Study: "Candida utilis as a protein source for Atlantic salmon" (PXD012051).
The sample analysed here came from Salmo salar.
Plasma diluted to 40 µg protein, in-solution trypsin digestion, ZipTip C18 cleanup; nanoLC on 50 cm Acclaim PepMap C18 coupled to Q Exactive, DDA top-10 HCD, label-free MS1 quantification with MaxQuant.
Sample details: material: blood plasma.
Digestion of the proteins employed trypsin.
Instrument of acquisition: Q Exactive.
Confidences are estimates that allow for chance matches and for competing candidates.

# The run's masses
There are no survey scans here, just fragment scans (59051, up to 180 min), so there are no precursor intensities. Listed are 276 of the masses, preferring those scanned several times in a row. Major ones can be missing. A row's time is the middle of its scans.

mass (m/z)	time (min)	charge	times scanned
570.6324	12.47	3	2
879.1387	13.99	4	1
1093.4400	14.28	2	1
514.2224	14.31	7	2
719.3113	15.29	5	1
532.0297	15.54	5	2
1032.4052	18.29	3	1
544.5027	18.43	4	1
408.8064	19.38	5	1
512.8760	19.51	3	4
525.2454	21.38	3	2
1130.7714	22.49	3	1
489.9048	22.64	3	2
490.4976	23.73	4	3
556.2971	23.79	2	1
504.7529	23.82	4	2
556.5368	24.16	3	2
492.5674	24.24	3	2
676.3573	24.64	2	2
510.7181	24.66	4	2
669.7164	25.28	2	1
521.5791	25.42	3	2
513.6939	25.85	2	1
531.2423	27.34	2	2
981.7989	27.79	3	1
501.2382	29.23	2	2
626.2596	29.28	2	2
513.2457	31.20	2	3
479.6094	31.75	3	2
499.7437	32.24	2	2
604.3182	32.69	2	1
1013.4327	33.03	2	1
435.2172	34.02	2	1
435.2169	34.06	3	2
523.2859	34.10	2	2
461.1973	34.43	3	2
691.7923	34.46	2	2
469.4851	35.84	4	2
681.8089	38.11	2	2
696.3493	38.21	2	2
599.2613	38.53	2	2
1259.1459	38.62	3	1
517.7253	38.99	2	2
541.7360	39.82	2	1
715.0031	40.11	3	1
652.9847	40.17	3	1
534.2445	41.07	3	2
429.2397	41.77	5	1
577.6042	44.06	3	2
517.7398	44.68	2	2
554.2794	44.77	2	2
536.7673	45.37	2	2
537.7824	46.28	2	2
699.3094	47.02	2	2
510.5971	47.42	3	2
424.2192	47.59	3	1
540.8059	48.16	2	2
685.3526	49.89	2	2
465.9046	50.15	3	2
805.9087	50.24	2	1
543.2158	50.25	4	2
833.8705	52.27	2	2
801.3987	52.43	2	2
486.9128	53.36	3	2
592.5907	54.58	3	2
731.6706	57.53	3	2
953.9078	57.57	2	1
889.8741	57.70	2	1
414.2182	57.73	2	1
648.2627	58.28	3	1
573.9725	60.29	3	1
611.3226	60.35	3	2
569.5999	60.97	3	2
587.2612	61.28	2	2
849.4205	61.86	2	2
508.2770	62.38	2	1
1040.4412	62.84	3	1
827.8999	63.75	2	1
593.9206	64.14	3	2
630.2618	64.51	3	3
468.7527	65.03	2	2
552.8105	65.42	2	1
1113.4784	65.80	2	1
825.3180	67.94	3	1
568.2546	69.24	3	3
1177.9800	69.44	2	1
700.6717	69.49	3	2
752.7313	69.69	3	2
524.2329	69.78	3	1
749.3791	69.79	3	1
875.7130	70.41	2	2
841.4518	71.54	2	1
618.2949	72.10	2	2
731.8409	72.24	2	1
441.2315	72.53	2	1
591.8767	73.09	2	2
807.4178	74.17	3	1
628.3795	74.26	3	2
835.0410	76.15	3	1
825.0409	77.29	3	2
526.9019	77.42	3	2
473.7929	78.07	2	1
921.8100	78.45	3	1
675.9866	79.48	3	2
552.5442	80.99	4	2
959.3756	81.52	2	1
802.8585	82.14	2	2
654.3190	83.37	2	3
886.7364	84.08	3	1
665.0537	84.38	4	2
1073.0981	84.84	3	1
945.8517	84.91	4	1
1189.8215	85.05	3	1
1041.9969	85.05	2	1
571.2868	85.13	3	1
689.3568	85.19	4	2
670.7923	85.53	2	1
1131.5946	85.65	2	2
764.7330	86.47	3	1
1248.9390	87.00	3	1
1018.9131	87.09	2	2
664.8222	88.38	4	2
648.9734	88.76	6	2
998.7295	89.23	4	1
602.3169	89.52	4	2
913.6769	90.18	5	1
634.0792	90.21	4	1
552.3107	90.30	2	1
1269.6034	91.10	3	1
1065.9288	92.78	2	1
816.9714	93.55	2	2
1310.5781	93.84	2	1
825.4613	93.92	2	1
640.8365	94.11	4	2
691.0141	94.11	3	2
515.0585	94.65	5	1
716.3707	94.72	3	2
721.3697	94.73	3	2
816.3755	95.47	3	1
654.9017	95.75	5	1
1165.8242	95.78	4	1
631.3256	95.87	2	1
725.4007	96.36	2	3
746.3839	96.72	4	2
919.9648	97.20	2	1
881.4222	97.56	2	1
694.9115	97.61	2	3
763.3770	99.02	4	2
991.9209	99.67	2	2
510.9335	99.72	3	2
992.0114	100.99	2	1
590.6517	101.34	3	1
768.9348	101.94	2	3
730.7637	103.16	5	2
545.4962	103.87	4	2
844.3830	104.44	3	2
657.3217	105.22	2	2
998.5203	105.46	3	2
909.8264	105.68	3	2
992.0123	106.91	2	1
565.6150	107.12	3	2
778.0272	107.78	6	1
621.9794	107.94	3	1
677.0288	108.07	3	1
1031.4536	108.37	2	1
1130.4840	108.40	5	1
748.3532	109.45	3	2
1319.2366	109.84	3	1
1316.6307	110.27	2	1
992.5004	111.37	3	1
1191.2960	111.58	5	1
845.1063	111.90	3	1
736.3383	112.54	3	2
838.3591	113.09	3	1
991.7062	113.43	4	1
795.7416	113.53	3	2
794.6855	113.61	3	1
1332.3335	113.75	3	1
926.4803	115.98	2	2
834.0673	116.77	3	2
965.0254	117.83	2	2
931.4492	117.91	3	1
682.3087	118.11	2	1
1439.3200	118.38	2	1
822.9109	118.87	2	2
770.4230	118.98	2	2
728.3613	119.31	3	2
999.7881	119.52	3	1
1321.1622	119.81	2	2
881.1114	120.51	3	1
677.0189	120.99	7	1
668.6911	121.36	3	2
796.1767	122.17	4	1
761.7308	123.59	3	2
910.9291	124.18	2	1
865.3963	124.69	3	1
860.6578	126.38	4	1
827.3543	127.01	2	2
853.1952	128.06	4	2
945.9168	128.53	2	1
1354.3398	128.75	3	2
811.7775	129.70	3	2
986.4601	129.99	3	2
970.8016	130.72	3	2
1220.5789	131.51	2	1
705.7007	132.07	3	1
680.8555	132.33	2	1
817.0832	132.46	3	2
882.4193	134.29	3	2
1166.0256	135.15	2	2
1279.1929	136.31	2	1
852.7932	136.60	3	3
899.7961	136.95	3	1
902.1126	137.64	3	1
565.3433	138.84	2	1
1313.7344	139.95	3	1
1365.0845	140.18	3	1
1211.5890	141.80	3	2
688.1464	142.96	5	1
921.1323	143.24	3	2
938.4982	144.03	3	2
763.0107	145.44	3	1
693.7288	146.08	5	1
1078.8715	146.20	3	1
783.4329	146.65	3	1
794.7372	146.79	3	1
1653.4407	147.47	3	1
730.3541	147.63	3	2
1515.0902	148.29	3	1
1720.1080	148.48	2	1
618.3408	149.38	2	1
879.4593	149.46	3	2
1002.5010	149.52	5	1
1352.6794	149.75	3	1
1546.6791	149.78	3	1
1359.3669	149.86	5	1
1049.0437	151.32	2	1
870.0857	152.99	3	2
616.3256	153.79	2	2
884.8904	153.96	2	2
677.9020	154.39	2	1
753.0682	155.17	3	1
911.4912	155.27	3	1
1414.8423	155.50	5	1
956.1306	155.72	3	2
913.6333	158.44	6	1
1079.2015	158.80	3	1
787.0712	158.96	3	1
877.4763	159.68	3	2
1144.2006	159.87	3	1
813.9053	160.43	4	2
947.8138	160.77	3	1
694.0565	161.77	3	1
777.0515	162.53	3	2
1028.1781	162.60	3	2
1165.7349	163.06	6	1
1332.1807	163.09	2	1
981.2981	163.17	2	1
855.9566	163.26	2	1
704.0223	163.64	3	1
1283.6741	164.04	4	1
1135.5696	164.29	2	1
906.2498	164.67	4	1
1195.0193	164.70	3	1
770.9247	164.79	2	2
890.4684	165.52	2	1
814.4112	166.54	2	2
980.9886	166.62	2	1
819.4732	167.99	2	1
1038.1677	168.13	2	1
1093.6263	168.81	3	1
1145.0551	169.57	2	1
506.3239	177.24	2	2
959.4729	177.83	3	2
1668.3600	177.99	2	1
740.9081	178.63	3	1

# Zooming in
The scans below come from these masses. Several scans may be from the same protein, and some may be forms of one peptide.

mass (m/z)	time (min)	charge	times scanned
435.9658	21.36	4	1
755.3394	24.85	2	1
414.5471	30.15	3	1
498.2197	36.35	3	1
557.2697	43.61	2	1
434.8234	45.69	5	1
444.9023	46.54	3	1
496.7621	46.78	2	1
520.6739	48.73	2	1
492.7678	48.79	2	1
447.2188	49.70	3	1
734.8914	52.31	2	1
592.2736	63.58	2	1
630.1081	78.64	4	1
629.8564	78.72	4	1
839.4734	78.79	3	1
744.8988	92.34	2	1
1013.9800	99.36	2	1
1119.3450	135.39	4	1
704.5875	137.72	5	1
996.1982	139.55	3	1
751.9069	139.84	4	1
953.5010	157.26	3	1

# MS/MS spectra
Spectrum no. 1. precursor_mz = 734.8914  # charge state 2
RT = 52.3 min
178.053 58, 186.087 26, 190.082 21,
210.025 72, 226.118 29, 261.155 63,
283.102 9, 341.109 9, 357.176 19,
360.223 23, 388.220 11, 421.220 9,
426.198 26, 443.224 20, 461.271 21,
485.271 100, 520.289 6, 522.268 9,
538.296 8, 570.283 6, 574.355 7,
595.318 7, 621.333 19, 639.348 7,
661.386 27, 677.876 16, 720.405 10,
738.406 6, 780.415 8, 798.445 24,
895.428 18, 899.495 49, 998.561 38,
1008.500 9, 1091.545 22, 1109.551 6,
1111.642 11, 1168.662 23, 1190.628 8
Peptide: N[Deamidated]GQGLVTHSLTVNK - favoured; alternatively NGQ[Deamidated]GLVTHSLTVNK - outside chance
The doubt is over which residue is modified.
Protein: Complement C3 isoform X1 (LOC106564830, A0A1S3L7F1)
Fragment annotation (best match):
261.155 y2
899.495 y8
998.561 y9
661.386 y6
186.087 internal GQ
798.445 y7
1168.662 y11
360.223 y3
1091.545 b11-H2O
461.271 y4
895.428 b9
1111.642 y10
1008.500 b10
341.109 b4-NH3
283.102 b3-H2O
1190.628 b12-H2O
574.355 y5
570.283 b6
1109.551 b11

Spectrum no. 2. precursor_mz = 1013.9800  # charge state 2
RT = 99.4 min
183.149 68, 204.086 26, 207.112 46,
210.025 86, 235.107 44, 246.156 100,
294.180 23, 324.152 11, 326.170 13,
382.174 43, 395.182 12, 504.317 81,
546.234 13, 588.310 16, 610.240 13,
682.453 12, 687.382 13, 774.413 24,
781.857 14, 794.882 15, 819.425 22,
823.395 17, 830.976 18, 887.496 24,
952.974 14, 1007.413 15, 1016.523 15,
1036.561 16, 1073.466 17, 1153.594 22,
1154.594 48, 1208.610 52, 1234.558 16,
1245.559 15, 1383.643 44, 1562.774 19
Peptide: SFFYVDDHELSVNIDAR - secure
Protein: Complement C3 isoform X1 (LOC106564830, A0A1S3L7F1)
Fragment annotation:
246.156 y2
207.112 a2
1383.643 y12
235.107 b2
382.174 b3
774.413 y7
887.496 y8
1153.594 y10
823.395 y14²⁺
588.310 y5
1016.523 y9
687.382 y6

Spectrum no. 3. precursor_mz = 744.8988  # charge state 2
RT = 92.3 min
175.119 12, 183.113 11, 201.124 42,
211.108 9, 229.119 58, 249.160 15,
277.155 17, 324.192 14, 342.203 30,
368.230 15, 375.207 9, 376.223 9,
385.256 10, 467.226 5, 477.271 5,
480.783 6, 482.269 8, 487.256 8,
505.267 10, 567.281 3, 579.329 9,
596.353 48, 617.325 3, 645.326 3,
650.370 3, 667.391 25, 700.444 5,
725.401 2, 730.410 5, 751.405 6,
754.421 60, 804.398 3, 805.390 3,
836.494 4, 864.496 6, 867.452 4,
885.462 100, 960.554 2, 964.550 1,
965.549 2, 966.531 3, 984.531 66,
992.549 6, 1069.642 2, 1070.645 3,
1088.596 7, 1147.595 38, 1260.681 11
Peptide: EVLYVMSAPNPLR - secure
Protein: Complement C3 isoform X1 (LOC106564830, A0A1S3L7F1)
Fragment annotation:
885.462 y8
984.531 y9
754.421 y7
229.119 b2
596.353 y5
201.124 a2
1147.595 y10
342.203 b3
667.391 y6
277.155 internal LY
249.160 internal LY-CO
368.230 y3-NH3
324.192 b3-H2O
175.119 y1
1260.681 y11
505.267 b4
385.256 y3
376.223 internal VLY
579.329 y5-NH3
211.108 b2-H2O
482.269 y4-NH3
487.256 b4-H2O
477.271 a4
867.452 y8-H2O
804.398 b7-H2O

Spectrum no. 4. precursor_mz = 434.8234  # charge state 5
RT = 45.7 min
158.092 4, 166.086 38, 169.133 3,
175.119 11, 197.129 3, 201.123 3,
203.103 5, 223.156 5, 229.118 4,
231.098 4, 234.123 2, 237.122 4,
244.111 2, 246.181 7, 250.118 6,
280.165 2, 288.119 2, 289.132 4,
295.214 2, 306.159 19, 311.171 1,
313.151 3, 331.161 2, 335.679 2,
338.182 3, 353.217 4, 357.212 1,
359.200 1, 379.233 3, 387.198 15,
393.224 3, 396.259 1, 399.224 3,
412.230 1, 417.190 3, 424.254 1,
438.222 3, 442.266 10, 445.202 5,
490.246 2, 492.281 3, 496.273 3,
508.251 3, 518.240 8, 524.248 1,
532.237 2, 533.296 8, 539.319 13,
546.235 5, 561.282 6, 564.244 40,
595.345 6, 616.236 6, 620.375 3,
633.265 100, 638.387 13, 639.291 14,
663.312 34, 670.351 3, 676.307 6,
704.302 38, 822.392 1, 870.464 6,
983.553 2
Peptide: SKDNSQNYIHISIHSAEVK - probable
Protein: Complement C3 isoform X1 (LOC106564830, A0A1S3L7F1)
Fragment annotation:
166.086 b3²⁺
533.296 y5
246.181 y2
870.464 y8
445.202 b4
670.351 y6
313.151 b3-H2O
492.281 y9²⁺
331.161 b3
983.553 y9
335.679 y6²⁺
532.237 b5
357.212 y3-H2O
Probable co-eluting peptide: AKIEPVVEEMR (3+), giving y1 175.119, y2 306.159, b4 442.266, b5 539.319, y4 564.244, b6 638.387, y5 663.312

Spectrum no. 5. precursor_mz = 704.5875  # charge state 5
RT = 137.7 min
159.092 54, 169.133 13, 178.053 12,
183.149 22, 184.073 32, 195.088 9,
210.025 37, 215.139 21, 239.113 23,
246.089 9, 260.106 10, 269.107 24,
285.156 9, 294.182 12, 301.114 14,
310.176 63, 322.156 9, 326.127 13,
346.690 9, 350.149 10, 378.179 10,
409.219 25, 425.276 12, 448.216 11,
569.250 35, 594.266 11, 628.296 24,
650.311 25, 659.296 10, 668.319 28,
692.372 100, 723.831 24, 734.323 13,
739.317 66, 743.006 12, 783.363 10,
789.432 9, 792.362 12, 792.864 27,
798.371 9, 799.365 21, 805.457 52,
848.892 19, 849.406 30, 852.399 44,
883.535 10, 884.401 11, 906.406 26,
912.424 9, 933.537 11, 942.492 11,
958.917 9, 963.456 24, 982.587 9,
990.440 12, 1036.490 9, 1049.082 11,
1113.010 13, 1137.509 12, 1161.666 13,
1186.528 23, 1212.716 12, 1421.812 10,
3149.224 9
Peptide: THGIC[Carbamidomethyl]VSEPLTLIVWKN[Deamidated]FFLDLKLPYSAVR at M+1 - uncertain; alternatively THGIC[Carbamidomethyl]VSEPLTLIVWKNFFLDLKLPYSAVR at M+2 - outside chance
A deamidated peptide is hard to tell from a heavier isotope of the unmodified one.
Protein: Complement C3 isoform X1 (LOC106564830, A0A1S3L7F1)
Fragment annotation (best match):
692.372 y6
159.092 immonium W
805.457 y7
569.250 b5
668.319 b6
650.311 b6-H2O
409.219 b4
239.113 b2
1161.666 y10
425.276 internal PLTL
1049.082 y17²⁺
884.401 b8
378.179 b7²⁺
1421.812 y12
346.690 y6²⁺

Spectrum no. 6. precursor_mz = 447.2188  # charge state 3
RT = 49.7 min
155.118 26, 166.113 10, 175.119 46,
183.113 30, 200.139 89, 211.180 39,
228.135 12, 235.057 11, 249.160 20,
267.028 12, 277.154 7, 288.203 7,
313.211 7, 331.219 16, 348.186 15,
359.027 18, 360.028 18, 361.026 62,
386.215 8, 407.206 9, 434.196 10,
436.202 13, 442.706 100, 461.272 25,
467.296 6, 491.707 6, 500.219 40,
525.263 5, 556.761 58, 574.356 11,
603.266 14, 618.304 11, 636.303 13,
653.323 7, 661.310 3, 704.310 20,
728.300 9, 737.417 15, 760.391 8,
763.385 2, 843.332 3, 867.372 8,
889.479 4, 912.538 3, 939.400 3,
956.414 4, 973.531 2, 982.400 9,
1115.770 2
Peptide: NILDYTC[Carbamidomethyl]ERR - secure
Protein: Complement C3 isoform X1 (LOC106564830, A0A1S3L7F1)
Fragment annotation:
442.706 y6²⁺
200.139 a2
556.761 y8²⁺
175.119 y1
500.219 y7²⁺
704.310 y5-NH3
331.219 y2
603.266 y4-NH3
228.135 b2
434.196 y6-NH3²⁺
166.113 y2²⁺
982.400 y7-NH3
867.372 y6-NH3
313.211 y2-H2O
491.707 y7-NH3²⁺
Probable co-eluting peptide: GVYILNSK (2+), giving y3 348.186, y4 461.272, y5 574.356, y6 737.417

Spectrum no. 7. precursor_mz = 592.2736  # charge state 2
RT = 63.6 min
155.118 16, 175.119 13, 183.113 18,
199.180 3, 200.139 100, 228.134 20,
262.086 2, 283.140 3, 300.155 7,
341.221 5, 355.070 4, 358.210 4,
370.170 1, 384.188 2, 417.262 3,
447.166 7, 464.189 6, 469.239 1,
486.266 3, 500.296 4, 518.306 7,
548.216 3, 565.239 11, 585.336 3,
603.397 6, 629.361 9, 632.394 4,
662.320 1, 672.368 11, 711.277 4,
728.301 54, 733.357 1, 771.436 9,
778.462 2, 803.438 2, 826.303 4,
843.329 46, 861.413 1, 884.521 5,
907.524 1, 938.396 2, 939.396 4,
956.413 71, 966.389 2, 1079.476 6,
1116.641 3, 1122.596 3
Peptide: NILDYTC[Carbamidomethyl]ER - secure
Protein: Complement C3 isoform X1 (LOC106564830, A0A1S3L7F1)
Fragment annotation:
200.139 a2
956.413 y7
728.301 y5
843.329 y6
228.134 b2
175.119 y1
565.239 y4
447.166 y3-NH3
464.189 y3
341.221 b3
711.277 y5-NH3
826.303 y6-NH3
548.216 y4-NH3
262.086 internal TC[Carbamidomethyl]
938.396 y7-H2O

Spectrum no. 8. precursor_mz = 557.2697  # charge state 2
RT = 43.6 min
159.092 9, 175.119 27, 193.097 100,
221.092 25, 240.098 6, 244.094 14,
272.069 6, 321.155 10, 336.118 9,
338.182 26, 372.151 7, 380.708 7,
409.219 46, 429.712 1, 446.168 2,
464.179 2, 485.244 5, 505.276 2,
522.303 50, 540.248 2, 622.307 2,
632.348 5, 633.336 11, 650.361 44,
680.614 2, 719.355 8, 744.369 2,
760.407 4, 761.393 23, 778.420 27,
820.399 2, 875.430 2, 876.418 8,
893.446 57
Peptide: GYDQQLAYR - secure
Protein: Complement C3 isoform X1 (LOC106564830, A0A1S3L7F1)
Fragment annotation:
193.097 a2
893.446 y7
522.303 y4
409.219 y3
650.361 y5
778.420 y6
175.119 y1
338.182 y2
221.092 b2
761.393 y6-NH3
244.094 internal DQ
633.336 y5-NH3
321.155 y2-NH3
336.118 b3
876.418 y7-NH3
372.151 internal DQQ
875.430 y7-H2O
505.276 y4-NH3
464.179 b4
446.168 b4-H2O

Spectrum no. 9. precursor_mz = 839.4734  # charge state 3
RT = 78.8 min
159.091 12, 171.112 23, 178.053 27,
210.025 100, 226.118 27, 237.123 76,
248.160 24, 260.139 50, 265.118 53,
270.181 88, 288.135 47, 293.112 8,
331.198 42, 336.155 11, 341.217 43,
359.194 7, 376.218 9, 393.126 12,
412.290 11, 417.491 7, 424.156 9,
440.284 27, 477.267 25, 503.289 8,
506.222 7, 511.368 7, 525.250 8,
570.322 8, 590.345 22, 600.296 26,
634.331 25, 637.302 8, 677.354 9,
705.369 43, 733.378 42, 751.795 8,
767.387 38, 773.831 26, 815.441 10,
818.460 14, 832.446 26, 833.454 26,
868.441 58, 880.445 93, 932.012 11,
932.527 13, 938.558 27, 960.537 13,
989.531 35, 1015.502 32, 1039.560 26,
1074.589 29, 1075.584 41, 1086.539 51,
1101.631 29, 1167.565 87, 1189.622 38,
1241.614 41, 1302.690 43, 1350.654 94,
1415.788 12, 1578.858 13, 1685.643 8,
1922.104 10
Peptide: VGLVAVDKGVYILNDKNQLTQTK - secure
Protein: Complement C3 isoform X1 (LOC106564830, A0A1S3L7F1)
Fragment annotation:
270.181 b3
341.217 internal ILN
1302.690 y11
1075.584 y9
1189.622 y10
989.531 y17²⁺
1101.631 b11
1074.589 y19²⁺
440.284 b5
938.558 b10
833.454 prec-H2O³⁺
832.446 y7
477.267 y4
248.160 y2
590.345 y5
960.537 y8
1578.858 y13
1415.788 y12
932.012 y16²⁺
412.290 a5
815.441 y7-NH3
376.218 y3
359.194 y3-NH3

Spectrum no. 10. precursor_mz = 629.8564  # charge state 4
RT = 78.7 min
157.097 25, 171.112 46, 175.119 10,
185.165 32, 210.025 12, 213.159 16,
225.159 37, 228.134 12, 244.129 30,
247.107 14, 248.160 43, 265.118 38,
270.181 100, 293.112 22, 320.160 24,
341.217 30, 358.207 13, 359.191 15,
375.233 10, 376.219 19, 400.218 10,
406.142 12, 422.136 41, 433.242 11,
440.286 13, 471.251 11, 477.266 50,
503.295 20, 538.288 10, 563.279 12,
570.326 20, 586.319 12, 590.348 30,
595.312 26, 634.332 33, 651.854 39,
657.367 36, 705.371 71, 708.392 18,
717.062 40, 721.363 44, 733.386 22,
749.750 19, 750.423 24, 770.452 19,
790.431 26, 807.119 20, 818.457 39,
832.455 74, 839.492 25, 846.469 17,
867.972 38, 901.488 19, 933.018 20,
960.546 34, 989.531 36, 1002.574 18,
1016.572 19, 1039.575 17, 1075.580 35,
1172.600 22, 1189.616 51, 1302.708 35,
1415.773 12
Same neutral mass as scan 9, in a different charge state and at about the same time. Recurring here: scan 9's y5, y7, y8, y9, y10, y11, y12 and y17²⁺.
Peptide: VGLVAVDKGVYILNDKNQLTQTK - secure
Protein: Complement C3 isoform X1 (LOC106564830, A0A1S3L7F1)
Fragment annotation:
270.181 b3
832.455 y7
1189.616 y10
477.266 y4
171.112 internal GL
248.160 y2
651.854 y11²⁺
867.972 y15²⁺
989.531 y17²⁺
1075.580 y9
1302.708 y11
960.546 y8
185.165 internal LV-CO
244.129 internal DK
341.217 internal ILN
590.348 y5
595.312 y10²⁺
157.097 b2
839.492 b9
320.160 internal GVY
1172.600 y10-NH3
376.219 y3
749.750 y20³⁺
708.392 y12²⁺
213.159 internal LV
440.286 b5
358.207 y3-H2O
1415.773 y12
228.134 internal LN
433.242 internal GVYI
400.218 internal VDKG
538.288 y9²⁺
Probable co-eluting peptide: EYM[Oxidation]IAMQSLR (2+), giving y1 175.119, b2 293.112, y3 375.233, y4 503.295, y5 634.332, y6 705.371, y7 818.457

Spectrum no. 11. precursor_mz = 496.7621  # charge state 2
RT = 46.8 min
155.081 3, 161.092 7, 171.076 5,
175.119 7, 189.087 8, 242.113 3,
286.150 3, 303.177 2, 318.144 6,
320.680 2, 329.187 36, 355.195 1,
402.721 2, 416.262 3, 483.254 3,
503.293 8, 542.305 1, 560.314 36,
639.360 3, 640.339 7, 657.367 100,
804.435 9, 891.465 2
Peptide: TSFPGSLQR - secure
Protein: Complement C3 isoform X1 (LOC106564830, A0A1S3L7F1)
Fragment annotation:
657.367 y6
329.187 y6²⁺
560.314 y5
804.435 y7
189.087 b2
503.293 y4
175.119 y1
640.339 y6-NH3
161.092 a2
318.144 b3-H2O
171.076 b2-H2O
483.254 internal PGSLQ
286.150 y2-NH3
155.081 internal PG
639.360 y6-H2O
416.262 y3
242.113 internal PGS
303.177 y2
402.721 y7²⁺
891.465 y8
355.195 internal PGSL
542.305 y5-H2O

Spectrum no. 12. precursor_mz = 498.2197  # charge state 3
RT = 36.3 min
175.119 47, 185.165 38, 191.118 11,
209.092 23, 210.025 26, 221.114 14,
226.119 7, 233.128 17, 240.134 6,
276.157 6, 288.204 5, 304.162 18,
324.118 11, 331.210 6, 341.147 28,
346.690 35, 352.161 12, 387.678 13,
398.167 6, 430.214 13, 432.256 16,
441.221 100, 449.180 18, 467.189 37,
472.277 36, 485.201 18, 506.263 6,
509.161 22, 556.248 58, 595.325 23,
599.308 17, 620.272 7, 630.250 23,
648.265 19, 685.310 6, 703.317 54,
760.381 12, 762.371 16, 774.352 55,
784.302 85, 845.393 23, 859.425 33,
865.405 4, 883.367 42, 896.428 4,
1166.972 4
Peptide: KN[Ammonia-loss]DGSYAAFDHER - favoured
Protein: Complement C3 isoform X1 (LOC106564830, A0A1S3L7F1), if the peptide is right
Fragment annotation:
441.221 y3
556.248 y4
774.352 y6
703.317 y5
175.119 y1
467.189 b5-H2O
341.147 b3
845.393 y7
630.250 b6-H2O
209.092 b2-NH3
648.265 b6
304.162 y2
485.201 b5
221.114 y3²⁺
387.678 y6²⁺
352.161 y5²⁺
324.118 b3-NH3
226.119 b2
620.272 a6
685.310 y5-H2O
398.167 b4

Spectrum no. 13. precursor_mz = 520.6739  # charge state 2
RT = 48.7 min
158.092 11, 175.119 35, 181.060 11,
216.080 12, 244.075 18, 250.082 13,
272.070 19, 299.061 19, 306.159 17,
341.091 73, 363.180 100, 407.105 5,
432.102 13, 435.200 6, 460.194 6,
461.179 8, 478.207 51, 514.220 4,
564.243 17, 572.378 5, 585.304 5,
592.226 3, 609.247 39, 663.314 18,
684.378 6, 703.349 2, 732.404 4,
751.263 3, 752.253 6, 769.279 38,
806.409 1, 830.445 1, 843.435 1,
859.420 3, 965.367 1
Peptide: [Gln->pyro-Glu]-QC[Carbamidomethyl]C[Carbamidomethyl]MDGMR - secure
Protein: Complement C3 isoform X1 (LOC106564830, A0A1S3L7F1)
Fragment annotation:
363.180 y3
478.207 y4
609.247 y5
769.279 y6
175.119 y1
272.070 b2
244.075 a2
306.159 y2
432.102 b3
158.092 y1-NH3
461.179 y4-NH3
460.194 y4-H2O
752.253 y6-NH3
407.105 internal C[Carbamidomethyl]MD
592.226 y5-NH3
751.263 y6-H2O

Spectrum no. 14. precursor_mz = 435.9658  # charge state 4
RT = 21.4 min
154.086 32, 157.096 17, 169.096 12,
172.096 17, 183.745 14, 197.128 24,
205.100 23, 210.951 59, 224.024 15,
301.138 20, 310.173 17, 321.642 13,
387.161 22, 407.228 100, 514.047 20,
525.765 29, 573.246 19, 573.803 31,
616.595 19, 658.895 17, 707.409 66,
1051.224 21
Peptide: DDRQGTQTMTAKPYK at M+1 - probable
Protein: Complement C3 isoform X1 (LOC106564830, A0A1S3L7F1)
Fragment annotation:
407.228 y3
707.409 y6
525.765 y9-NH3²⁺
387.161 b3
310.173 y2

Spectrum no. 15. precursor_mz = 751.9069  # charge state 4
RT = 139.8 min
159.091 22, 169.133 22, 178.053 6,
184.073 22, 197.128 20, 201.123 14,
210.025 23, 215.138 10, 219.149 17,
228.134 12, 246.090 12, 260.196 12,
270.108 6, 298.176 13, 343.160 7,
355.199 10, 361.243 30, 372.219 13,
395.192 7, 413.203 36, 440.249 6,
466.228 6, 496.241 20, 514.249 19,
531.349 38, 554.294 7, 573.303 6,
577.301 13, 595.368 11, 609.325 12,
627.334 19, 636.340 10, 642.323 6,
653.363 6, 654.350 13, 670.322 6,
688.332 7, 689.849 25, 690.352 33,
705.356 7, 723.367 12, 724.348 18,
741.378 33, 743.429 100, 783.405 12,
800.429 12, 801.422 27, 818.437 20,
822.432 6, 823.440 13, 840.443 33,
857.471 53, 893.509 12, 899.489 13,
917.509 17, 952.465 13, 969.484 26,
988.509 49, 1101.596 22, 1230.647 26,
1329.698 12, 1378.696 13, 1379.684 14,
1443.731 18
Peptide: VFSLNSGLVP[Oxidation]VTDTINVEIMNPDGITLK at M+2 - probable
Protein: Complement C3 isoform X1 (LOC106564830, A0A1S3L7F1)
Fragment annotation:
743.429 y7
857.471 y8
988.509 y9
531.349 y5
840.443 y8-NH3
361.243 y3
801.422 b8-NH3
1230.647 y11
1101.596 y10
197.128 internal TI-H2O
818.437 b8
1443.731 y13
917.509 b9
219.149 a2
201.123 internal SL
372.219 y7²⁺
899.489 b9-H2O
800.429 b8-H2O
260.196 y2
228.134 internal LN
246.090 internal MN
1329.698 y12
215.138 internal TI
705.356 b7
343.160 internal NVE
688.332 b7-NH3
270.108 internal PDG

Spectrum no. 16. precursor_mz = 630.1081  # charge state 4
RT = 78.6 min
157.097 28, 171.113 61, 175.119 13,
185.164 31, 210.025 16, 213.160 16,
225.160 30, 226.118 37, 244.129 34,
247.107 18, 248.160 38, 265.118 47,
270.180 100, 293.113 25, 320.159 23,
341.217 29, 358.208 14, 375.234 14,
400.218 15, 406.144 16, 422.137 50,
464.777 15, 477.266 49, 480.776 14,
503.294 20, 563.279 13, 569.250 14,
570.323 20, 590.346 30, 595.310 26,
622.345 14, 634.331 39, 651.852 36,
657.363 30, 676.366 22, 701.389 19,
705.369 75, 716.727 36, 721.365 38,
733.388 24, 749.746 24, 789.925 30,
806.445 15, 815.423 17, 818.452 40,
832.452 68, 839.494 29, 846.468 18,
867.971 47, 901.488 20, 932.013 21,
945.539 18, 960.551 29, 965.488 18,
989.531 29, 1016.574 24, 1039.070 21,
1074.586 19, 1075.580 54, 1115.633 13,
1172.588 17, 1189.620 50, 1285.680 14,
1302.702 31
Peptide: VGLVAVDKGVYILNDKNQLTQTK at M+1 - secure
Protein: Complement C3 isoform X1 (LOC106564830, A0A1S3L7F1)
Fragment annotation:
270.180 b3
832.452 y7
171.113 internal GL
1075.580 y9
1189.620 y10
477.266 y4
867.971 y15²⁺
248.160 y2
651.852 y11²⁺
716.727 y19³⁺
244.129 internal DK
1302.702 y11
185.164 internal LV-CO
789.925 y13²⁺
590.346 y5
960.551 y8
341.217 internal ILN
839.494 b9
989.531 y17²⁺
157.097 b2
595.310 y10²⁺
749.746 y20³⁺
320.159 internal GVY
1039.070 y18²⁺
932.013 y16²⁺
1074.586 y19²⁺
701.389 y6-NH3
1172.588 y10-NH3
815.423 y7-NH3
213.160 internal LV
806.445 y22³⁺
400.218 internal VDKG
1285.680 y11-NH3
358.208 y3-H2O
480.776 y8²⁺

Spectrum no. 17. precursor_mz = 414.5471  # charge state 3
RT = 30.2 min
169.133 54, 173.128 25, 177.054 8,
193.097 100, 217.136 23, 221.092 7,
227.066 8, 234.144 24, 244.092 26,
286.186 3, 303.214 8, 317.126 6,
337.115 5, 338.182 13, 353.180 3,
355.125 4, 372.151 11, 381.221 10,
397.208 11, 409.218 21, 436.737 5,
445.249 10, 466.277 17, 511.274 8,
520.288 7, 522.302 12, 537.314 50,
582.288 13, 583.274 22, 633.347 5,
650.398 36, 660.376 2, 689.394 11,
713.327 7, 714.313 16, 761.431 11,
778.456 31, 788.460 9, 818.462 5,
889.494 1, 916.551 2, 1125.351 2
Relative to scan 8, the neutral mass is about 128.09 Da heavier. Recurring here: that scan's b2. Moved by the same mass: that scan's y1 to 303.214 (y2 here), y2 to 466.277 (y3 here), y3 to 537.314 (y4 here), y4 to 650.398 (y5 here), y5 to 778.456 (y6 here).
Peptide: GYDQQLAYRK - secure
Protein: Complement C3 isoform X1 (LOC106564830, A0A1S3L7F1)
Fragment annotation:
193.097 a2
537.314 y4
650.398 y5
778.456 y6
244.092 internal DQ
466.277 y3
761.431 y6-NH3
372.151 internal DQQ
445.249 y7-NH3²⁺
381.221 y6-NH3²⁺
511.274 y8²⁺
303.214 y2
520.288 y4-NH3
221.092 b2
286.186 y2-NH3
889.494 y7-NH3

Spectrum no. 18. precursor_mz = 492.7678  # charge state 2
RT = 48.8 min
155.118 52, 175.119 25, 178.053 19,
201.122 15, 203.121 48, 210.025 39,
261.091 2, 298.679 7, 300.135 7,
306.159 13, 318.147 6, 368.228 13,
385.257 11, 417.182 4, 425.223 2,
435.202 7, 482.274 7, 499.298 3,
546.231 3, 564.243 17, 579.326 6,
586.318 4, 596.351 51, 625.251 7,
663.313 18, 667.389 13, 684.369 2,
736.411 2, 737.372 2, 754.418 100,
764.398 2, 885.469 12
Compared with scan 3, the neutral mass is about 504.26 Da lighter. Shared peaks include that scan's y1, y3, y5, y6, y7 and y8.
Peptide: VMSAPNPLR - secure
Protein: Complement C3 isoform X1 (LOC106564830, A0A1S3L7F1)
Fragment annotation:
754.418 y7
596.351 y5
203.121 a2
175.119 y1
667.389 y6
368.228 y3-NH3
885.469 y8
385.257 y3
300.135 b3-H2O
298.679 y5²⁺
482.274 y4-NH3
579.326 y5-NH3
318.147 b3
499.298 y4
736.411 y7-H2O

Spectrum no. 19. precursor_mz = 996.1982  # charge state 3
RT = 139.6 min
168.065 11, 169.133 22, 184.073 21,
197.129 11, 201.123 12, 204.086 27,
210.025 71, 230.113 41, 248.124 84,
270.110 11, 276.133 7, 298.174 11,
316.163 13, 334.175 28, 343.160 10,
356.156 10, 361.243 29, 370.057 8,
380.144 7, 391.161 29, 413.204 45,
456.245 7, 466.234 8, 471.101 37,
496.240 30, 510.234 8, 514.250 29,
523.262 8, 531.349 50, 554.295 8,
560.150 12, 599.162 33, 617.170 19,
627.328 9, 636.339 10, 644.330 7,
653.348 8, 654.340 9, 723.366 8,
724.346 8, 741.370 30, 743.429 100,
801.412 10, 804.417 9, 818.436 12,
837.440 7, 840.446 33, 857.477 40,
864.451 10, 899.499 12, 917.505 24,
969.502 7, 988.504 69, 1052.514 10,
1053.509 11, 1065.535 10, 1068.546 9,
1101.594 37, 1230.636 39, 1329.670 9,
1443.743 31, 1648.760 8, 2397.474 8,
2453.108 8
Peptide: VFSLNSGLVPVTDTINVEIMNPDGITLK - probable
Protein: Complement C3 isoform X1 (LOC106564830, A0A1S3L7F1)
Fragment annotation:
743.429 y7
988.504 y9
531.349 y5
413.204 internal PVTD
857.477 y8
1230.636 y11
1101.594 y10
840.446 y8-NH3
1443.743 y13
514.250 internal PVTDT
361.243 y3
334.175 b3
917.505 b9
316.163 b3-H2O
818.436 b8
899.499 b9-H2O
298.174 internal PVT
270.110 internal PDG
801.412 b8-NH3
343.160 internal NVE
627.328 internal PVTDTI
456.245 internal INVE

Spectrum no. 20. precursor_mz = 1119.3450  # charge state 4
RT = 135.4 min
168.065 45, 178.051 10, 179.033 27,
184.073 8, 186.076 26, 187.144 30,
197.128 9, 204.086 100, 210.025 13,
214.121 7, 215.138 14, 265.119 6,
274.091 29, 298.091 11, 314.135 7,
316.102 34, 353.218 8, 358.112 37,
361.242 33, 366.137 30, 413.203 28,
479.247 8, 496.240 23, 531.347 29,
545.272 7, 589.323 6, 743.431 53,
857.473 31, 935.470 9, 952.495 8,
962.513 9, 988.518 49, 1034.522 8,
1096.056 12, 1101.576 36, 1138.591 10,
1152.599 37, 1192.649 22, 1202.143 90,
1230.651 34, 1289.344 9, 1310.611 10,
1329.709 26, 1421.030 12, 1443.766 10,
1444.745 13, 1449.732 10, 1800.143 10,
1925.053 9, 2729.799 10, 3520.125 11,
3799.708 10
Peptide: TIYTPESKVFYRVFSLN[Deamidated]SGLVPVTDTINVEIMNPDGITLK at M+2 - probable
Protein: Complement C3 isoform X1 (LOC106564830, A0A1S3L7F1)
Fragment annotation:
1202.143 b21²⁺
743.431 y7
988.518 y9
1152.599 b20²⁺
1101.576 y10
1230.651 y11
361.242 y3
857.473 y8
187.144 a2
531.347 y5
413.203 internal PVTD
1329.709 y12
215.138 b2
1444.745 y27²⁺
1096.056 b19²⁺
1443.766 y13
1449.732 b26-H2O²⁺
197.128 b2-H2O
479.247 b4
314.135 internal PES
265.119 internal YT

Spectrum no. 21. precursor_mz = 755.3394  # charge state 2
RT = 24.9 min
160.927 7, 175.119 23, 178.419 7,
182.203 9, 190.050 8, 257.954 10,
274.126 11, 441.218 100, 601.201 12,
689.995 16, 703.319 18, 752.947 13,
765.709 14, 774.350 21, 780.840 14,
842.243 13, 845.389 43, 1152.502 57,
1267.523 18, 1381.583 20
Peptide: KNDGSYAAFDHER - secure
Protein: Complement C3 isoform X1 (LOC106564830, A0A1S3L7F1)
Fragment annotation:
441.218 y3
1152.502 y10
845.389 y7
175.119 y1
774.350 y6
1381.583 y12
703.319 y5
1267.523 y11

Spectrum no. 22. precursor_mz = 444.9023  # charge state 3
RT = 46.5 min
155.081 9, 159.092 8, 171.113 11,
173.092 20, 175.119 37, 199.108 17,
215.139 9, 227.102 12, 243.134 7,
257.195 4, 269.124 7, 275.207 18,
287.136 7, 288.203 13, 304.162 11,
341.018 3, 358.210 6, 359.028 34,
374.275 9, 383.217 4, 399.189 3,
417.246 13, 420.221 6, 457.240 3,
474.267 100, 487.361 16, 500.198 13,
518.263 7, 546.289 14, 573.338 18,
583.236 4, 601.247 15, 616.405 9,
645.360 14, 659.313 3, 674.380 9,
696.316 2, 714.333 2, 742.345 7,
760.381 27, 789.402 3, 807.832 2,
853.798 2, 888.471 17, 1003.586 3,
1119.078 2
Peptide: TKQWDTVGLER - secure
Protein: Complement C3 isoform X1 (LOC106564830, A0A1S3L7F1)
Fragment annotation:
474.267 y4
175.119 y1
573.338 y5
417.246 y3
171.113 internal GL
304.162 y2
674.380 y6
215.139 internal LE-CO
159.092 immonium W
742.345 b6-H2O
243.134 internal LE
287.136 y2-NH3
358.210 b3
457.240 y4-NH3
659.313 b5
789.402 y7
Probable co-eluting peptide: TPEASDLELVKK (3+), giving b2 199.108, y2 275.207, y3 374.275, b4 399.189, y4 487.361, b6 601.247, y5 616.405, b7 714.333

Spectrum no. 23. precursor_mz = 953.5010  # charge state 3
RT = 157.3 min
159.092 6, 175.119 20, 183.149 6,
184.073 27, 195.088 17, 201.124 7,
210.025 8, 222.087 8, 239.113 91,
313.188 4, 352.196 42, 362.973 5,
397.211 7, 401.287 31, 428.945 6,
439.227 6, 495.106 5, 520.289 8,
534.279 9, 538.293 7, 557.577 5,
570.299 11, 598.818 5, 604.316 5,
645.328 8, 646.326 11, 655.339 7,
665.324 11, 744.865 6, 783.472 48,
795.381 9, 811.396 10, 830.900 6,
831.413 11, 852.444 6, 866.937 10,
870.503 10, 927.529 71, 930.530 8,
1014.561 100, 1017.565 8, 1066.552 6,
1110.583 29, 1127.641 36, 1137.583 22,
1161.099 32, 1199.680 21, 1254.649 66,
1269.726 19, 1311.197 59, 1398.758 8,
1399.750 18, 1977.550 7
Peptide: THISVTGEQLASTIEAAISGSPLGDLLR plus a sodium ion in place of a proton (+21.982 Da), site not determined - probable
Protein: Complement C3 isoform X1 (LOC106564830, A0A1S3L7F1)
Fragment annotation:
1014.561 y10
239.113 b2
927.529 y9
783.472 y7
352.196 b3
1127.641 y11
1161.099 y23²⁺
401.287 y3
1110.583 y22²⁺
1137.583 b11
175.119 y1
1269.726 y13
870.503 y8
795.381 b15²⁺
520.289 b5-H2O
1017.565 y20²⁺
538.293 b5
201.124 internal IS
1066.552 b10
830.900 b16²⁺
439.227 b4
852.444 y17-H2O²⁺
313.188 internal QLA

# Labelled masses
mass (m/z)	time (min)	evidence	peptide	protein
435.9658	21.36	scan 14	DDRQGTQTMTAKPYK at M+1	Complement C3 isoform X1 (A0A1S3L7F1)
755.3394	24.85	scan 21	KNDGSYAAFDHER	Complement C3 isoform X1 (A0A1S3L7F1)
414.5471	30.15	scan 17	GYDQQLAYRK	Complement C3 isoform X1 (A0A1S3L7F1)
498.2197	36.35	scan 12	KN[Ammonia-loss]DGSYAAFDHER (uncertain)	Complement C3 isoform X1 (A0A1S3L7F1), if the peptide is right
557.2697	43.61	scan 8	GYDQQLAYR	Complement C3 isoform X1 (A0A1S3L7F1)
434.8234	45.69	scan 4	SKDNSQNYIHISIHSAEVK	Complement C3 isoform X1 (A0A1S3L7F1)
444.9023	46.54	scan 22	TKQWDTVGLER	Complement C3 isoform X1 (A0A1S3L7F1)
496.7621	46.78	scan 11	TSFPGSLQR	Complement C3 isoform X1 (A0A1S3L7F1)
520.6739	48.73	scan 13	[Gln->pyro-Glu]-QC[Carbamidomethyl]C[Carbamidomethyl]MDGMR	Complement C3 isoform X1 (A0A1S3L7F1)
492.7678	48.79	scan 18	VMSAPNPLR	Complement C3 isoform X1 (A0A1S3L7F1)
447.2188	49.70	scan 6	NILDYTC[Carbamidomethyl]ERR	Complement C3 isoform X1 (A0A1S3L7F1)
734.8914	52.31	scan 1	N[Deamidated]GQGLVTHSLTVNK (site uncertain)	Complement C3 isoform X1 (A0A1S3L7F1)
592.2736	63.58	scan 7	NILDYTC[Carbamidomethyl]ER	Complement C3 isoform X1 (A0A1S3L7F1)
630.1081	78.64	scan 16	VGLVAVDKGVYILNDKNQLTQTK at M+1	Complement C3 isoform X1 (A0A1S3L7F1)
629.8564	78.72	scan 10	VGLVAVDKGVYILNDKNQLTQTK	Complement C3 isoform X1 (A0A1S3L7F1)
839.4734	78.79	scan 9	VGLVAVDKGVYILNDKNQLTQTK	Complement C3 isoform X1 (A0A1S3L7F1)
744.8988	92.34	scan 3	EVLYVMSAPNPLR	Complement C3 isoform X1 (A0A1S3L7F1)
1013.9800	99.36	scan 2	SFFYVDDHELSVNIDAR	Complement C3 isoform X1 (A0A1S3L7F1)
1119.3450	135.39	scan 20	TIYTPESKVFYRVFSLN[Deamidated]SGLVPVTDTINVEIMNPDGITLK at M+2	Complement C3 isoform X1 (A0A1S3L7F1)
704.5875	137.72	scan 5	THGIC[Carbamidomethyl]VSEPLTLIVWKN[Deamidated]FFLDLKLPYSAVR at M+1 (uncertain)	Complement C3 isoform X1 (A0A1S3L7F1)
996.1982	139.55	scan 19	VFSLNSGLVPVTDTINVEIMNPDGITLK	Complement C3 isoform X1 (A0A1S3L7F1)
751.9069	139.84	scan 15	VFSLNSGLVP[Oxidation]VTDTINVEIMNPDGITLK at M+2	Complement C3 isoform X1 (A0A1S3L7F1)
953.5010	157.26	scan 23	THISVTGEQLASTIEAAISGSPLGDLLR, carrying a sodium ion in place of a proton (+21.982 Da) at an undetermined site	Complement C3 isoform X1 (A0A1S3L7F1)

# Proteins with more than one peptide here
- Scans 1, 2, 3, 4, 5, 6, 7, 8, 9, 10, 11, 13, 14, 15, 16, 17, 18, 19, 20, 21, 22 and 23: 19 peptides of Complement C3 isoform X1 (LOC106564830, A0A1S3L7F1). These scans cover residues 23-35, 139-178, 241-257, 281-289, 431-464, 508-521, 586-608, 684-691, 693-702, 805-834, 968-995, 1021-1031 and 1042-1063 of its 1652 residues. Scan 12 may belong here too.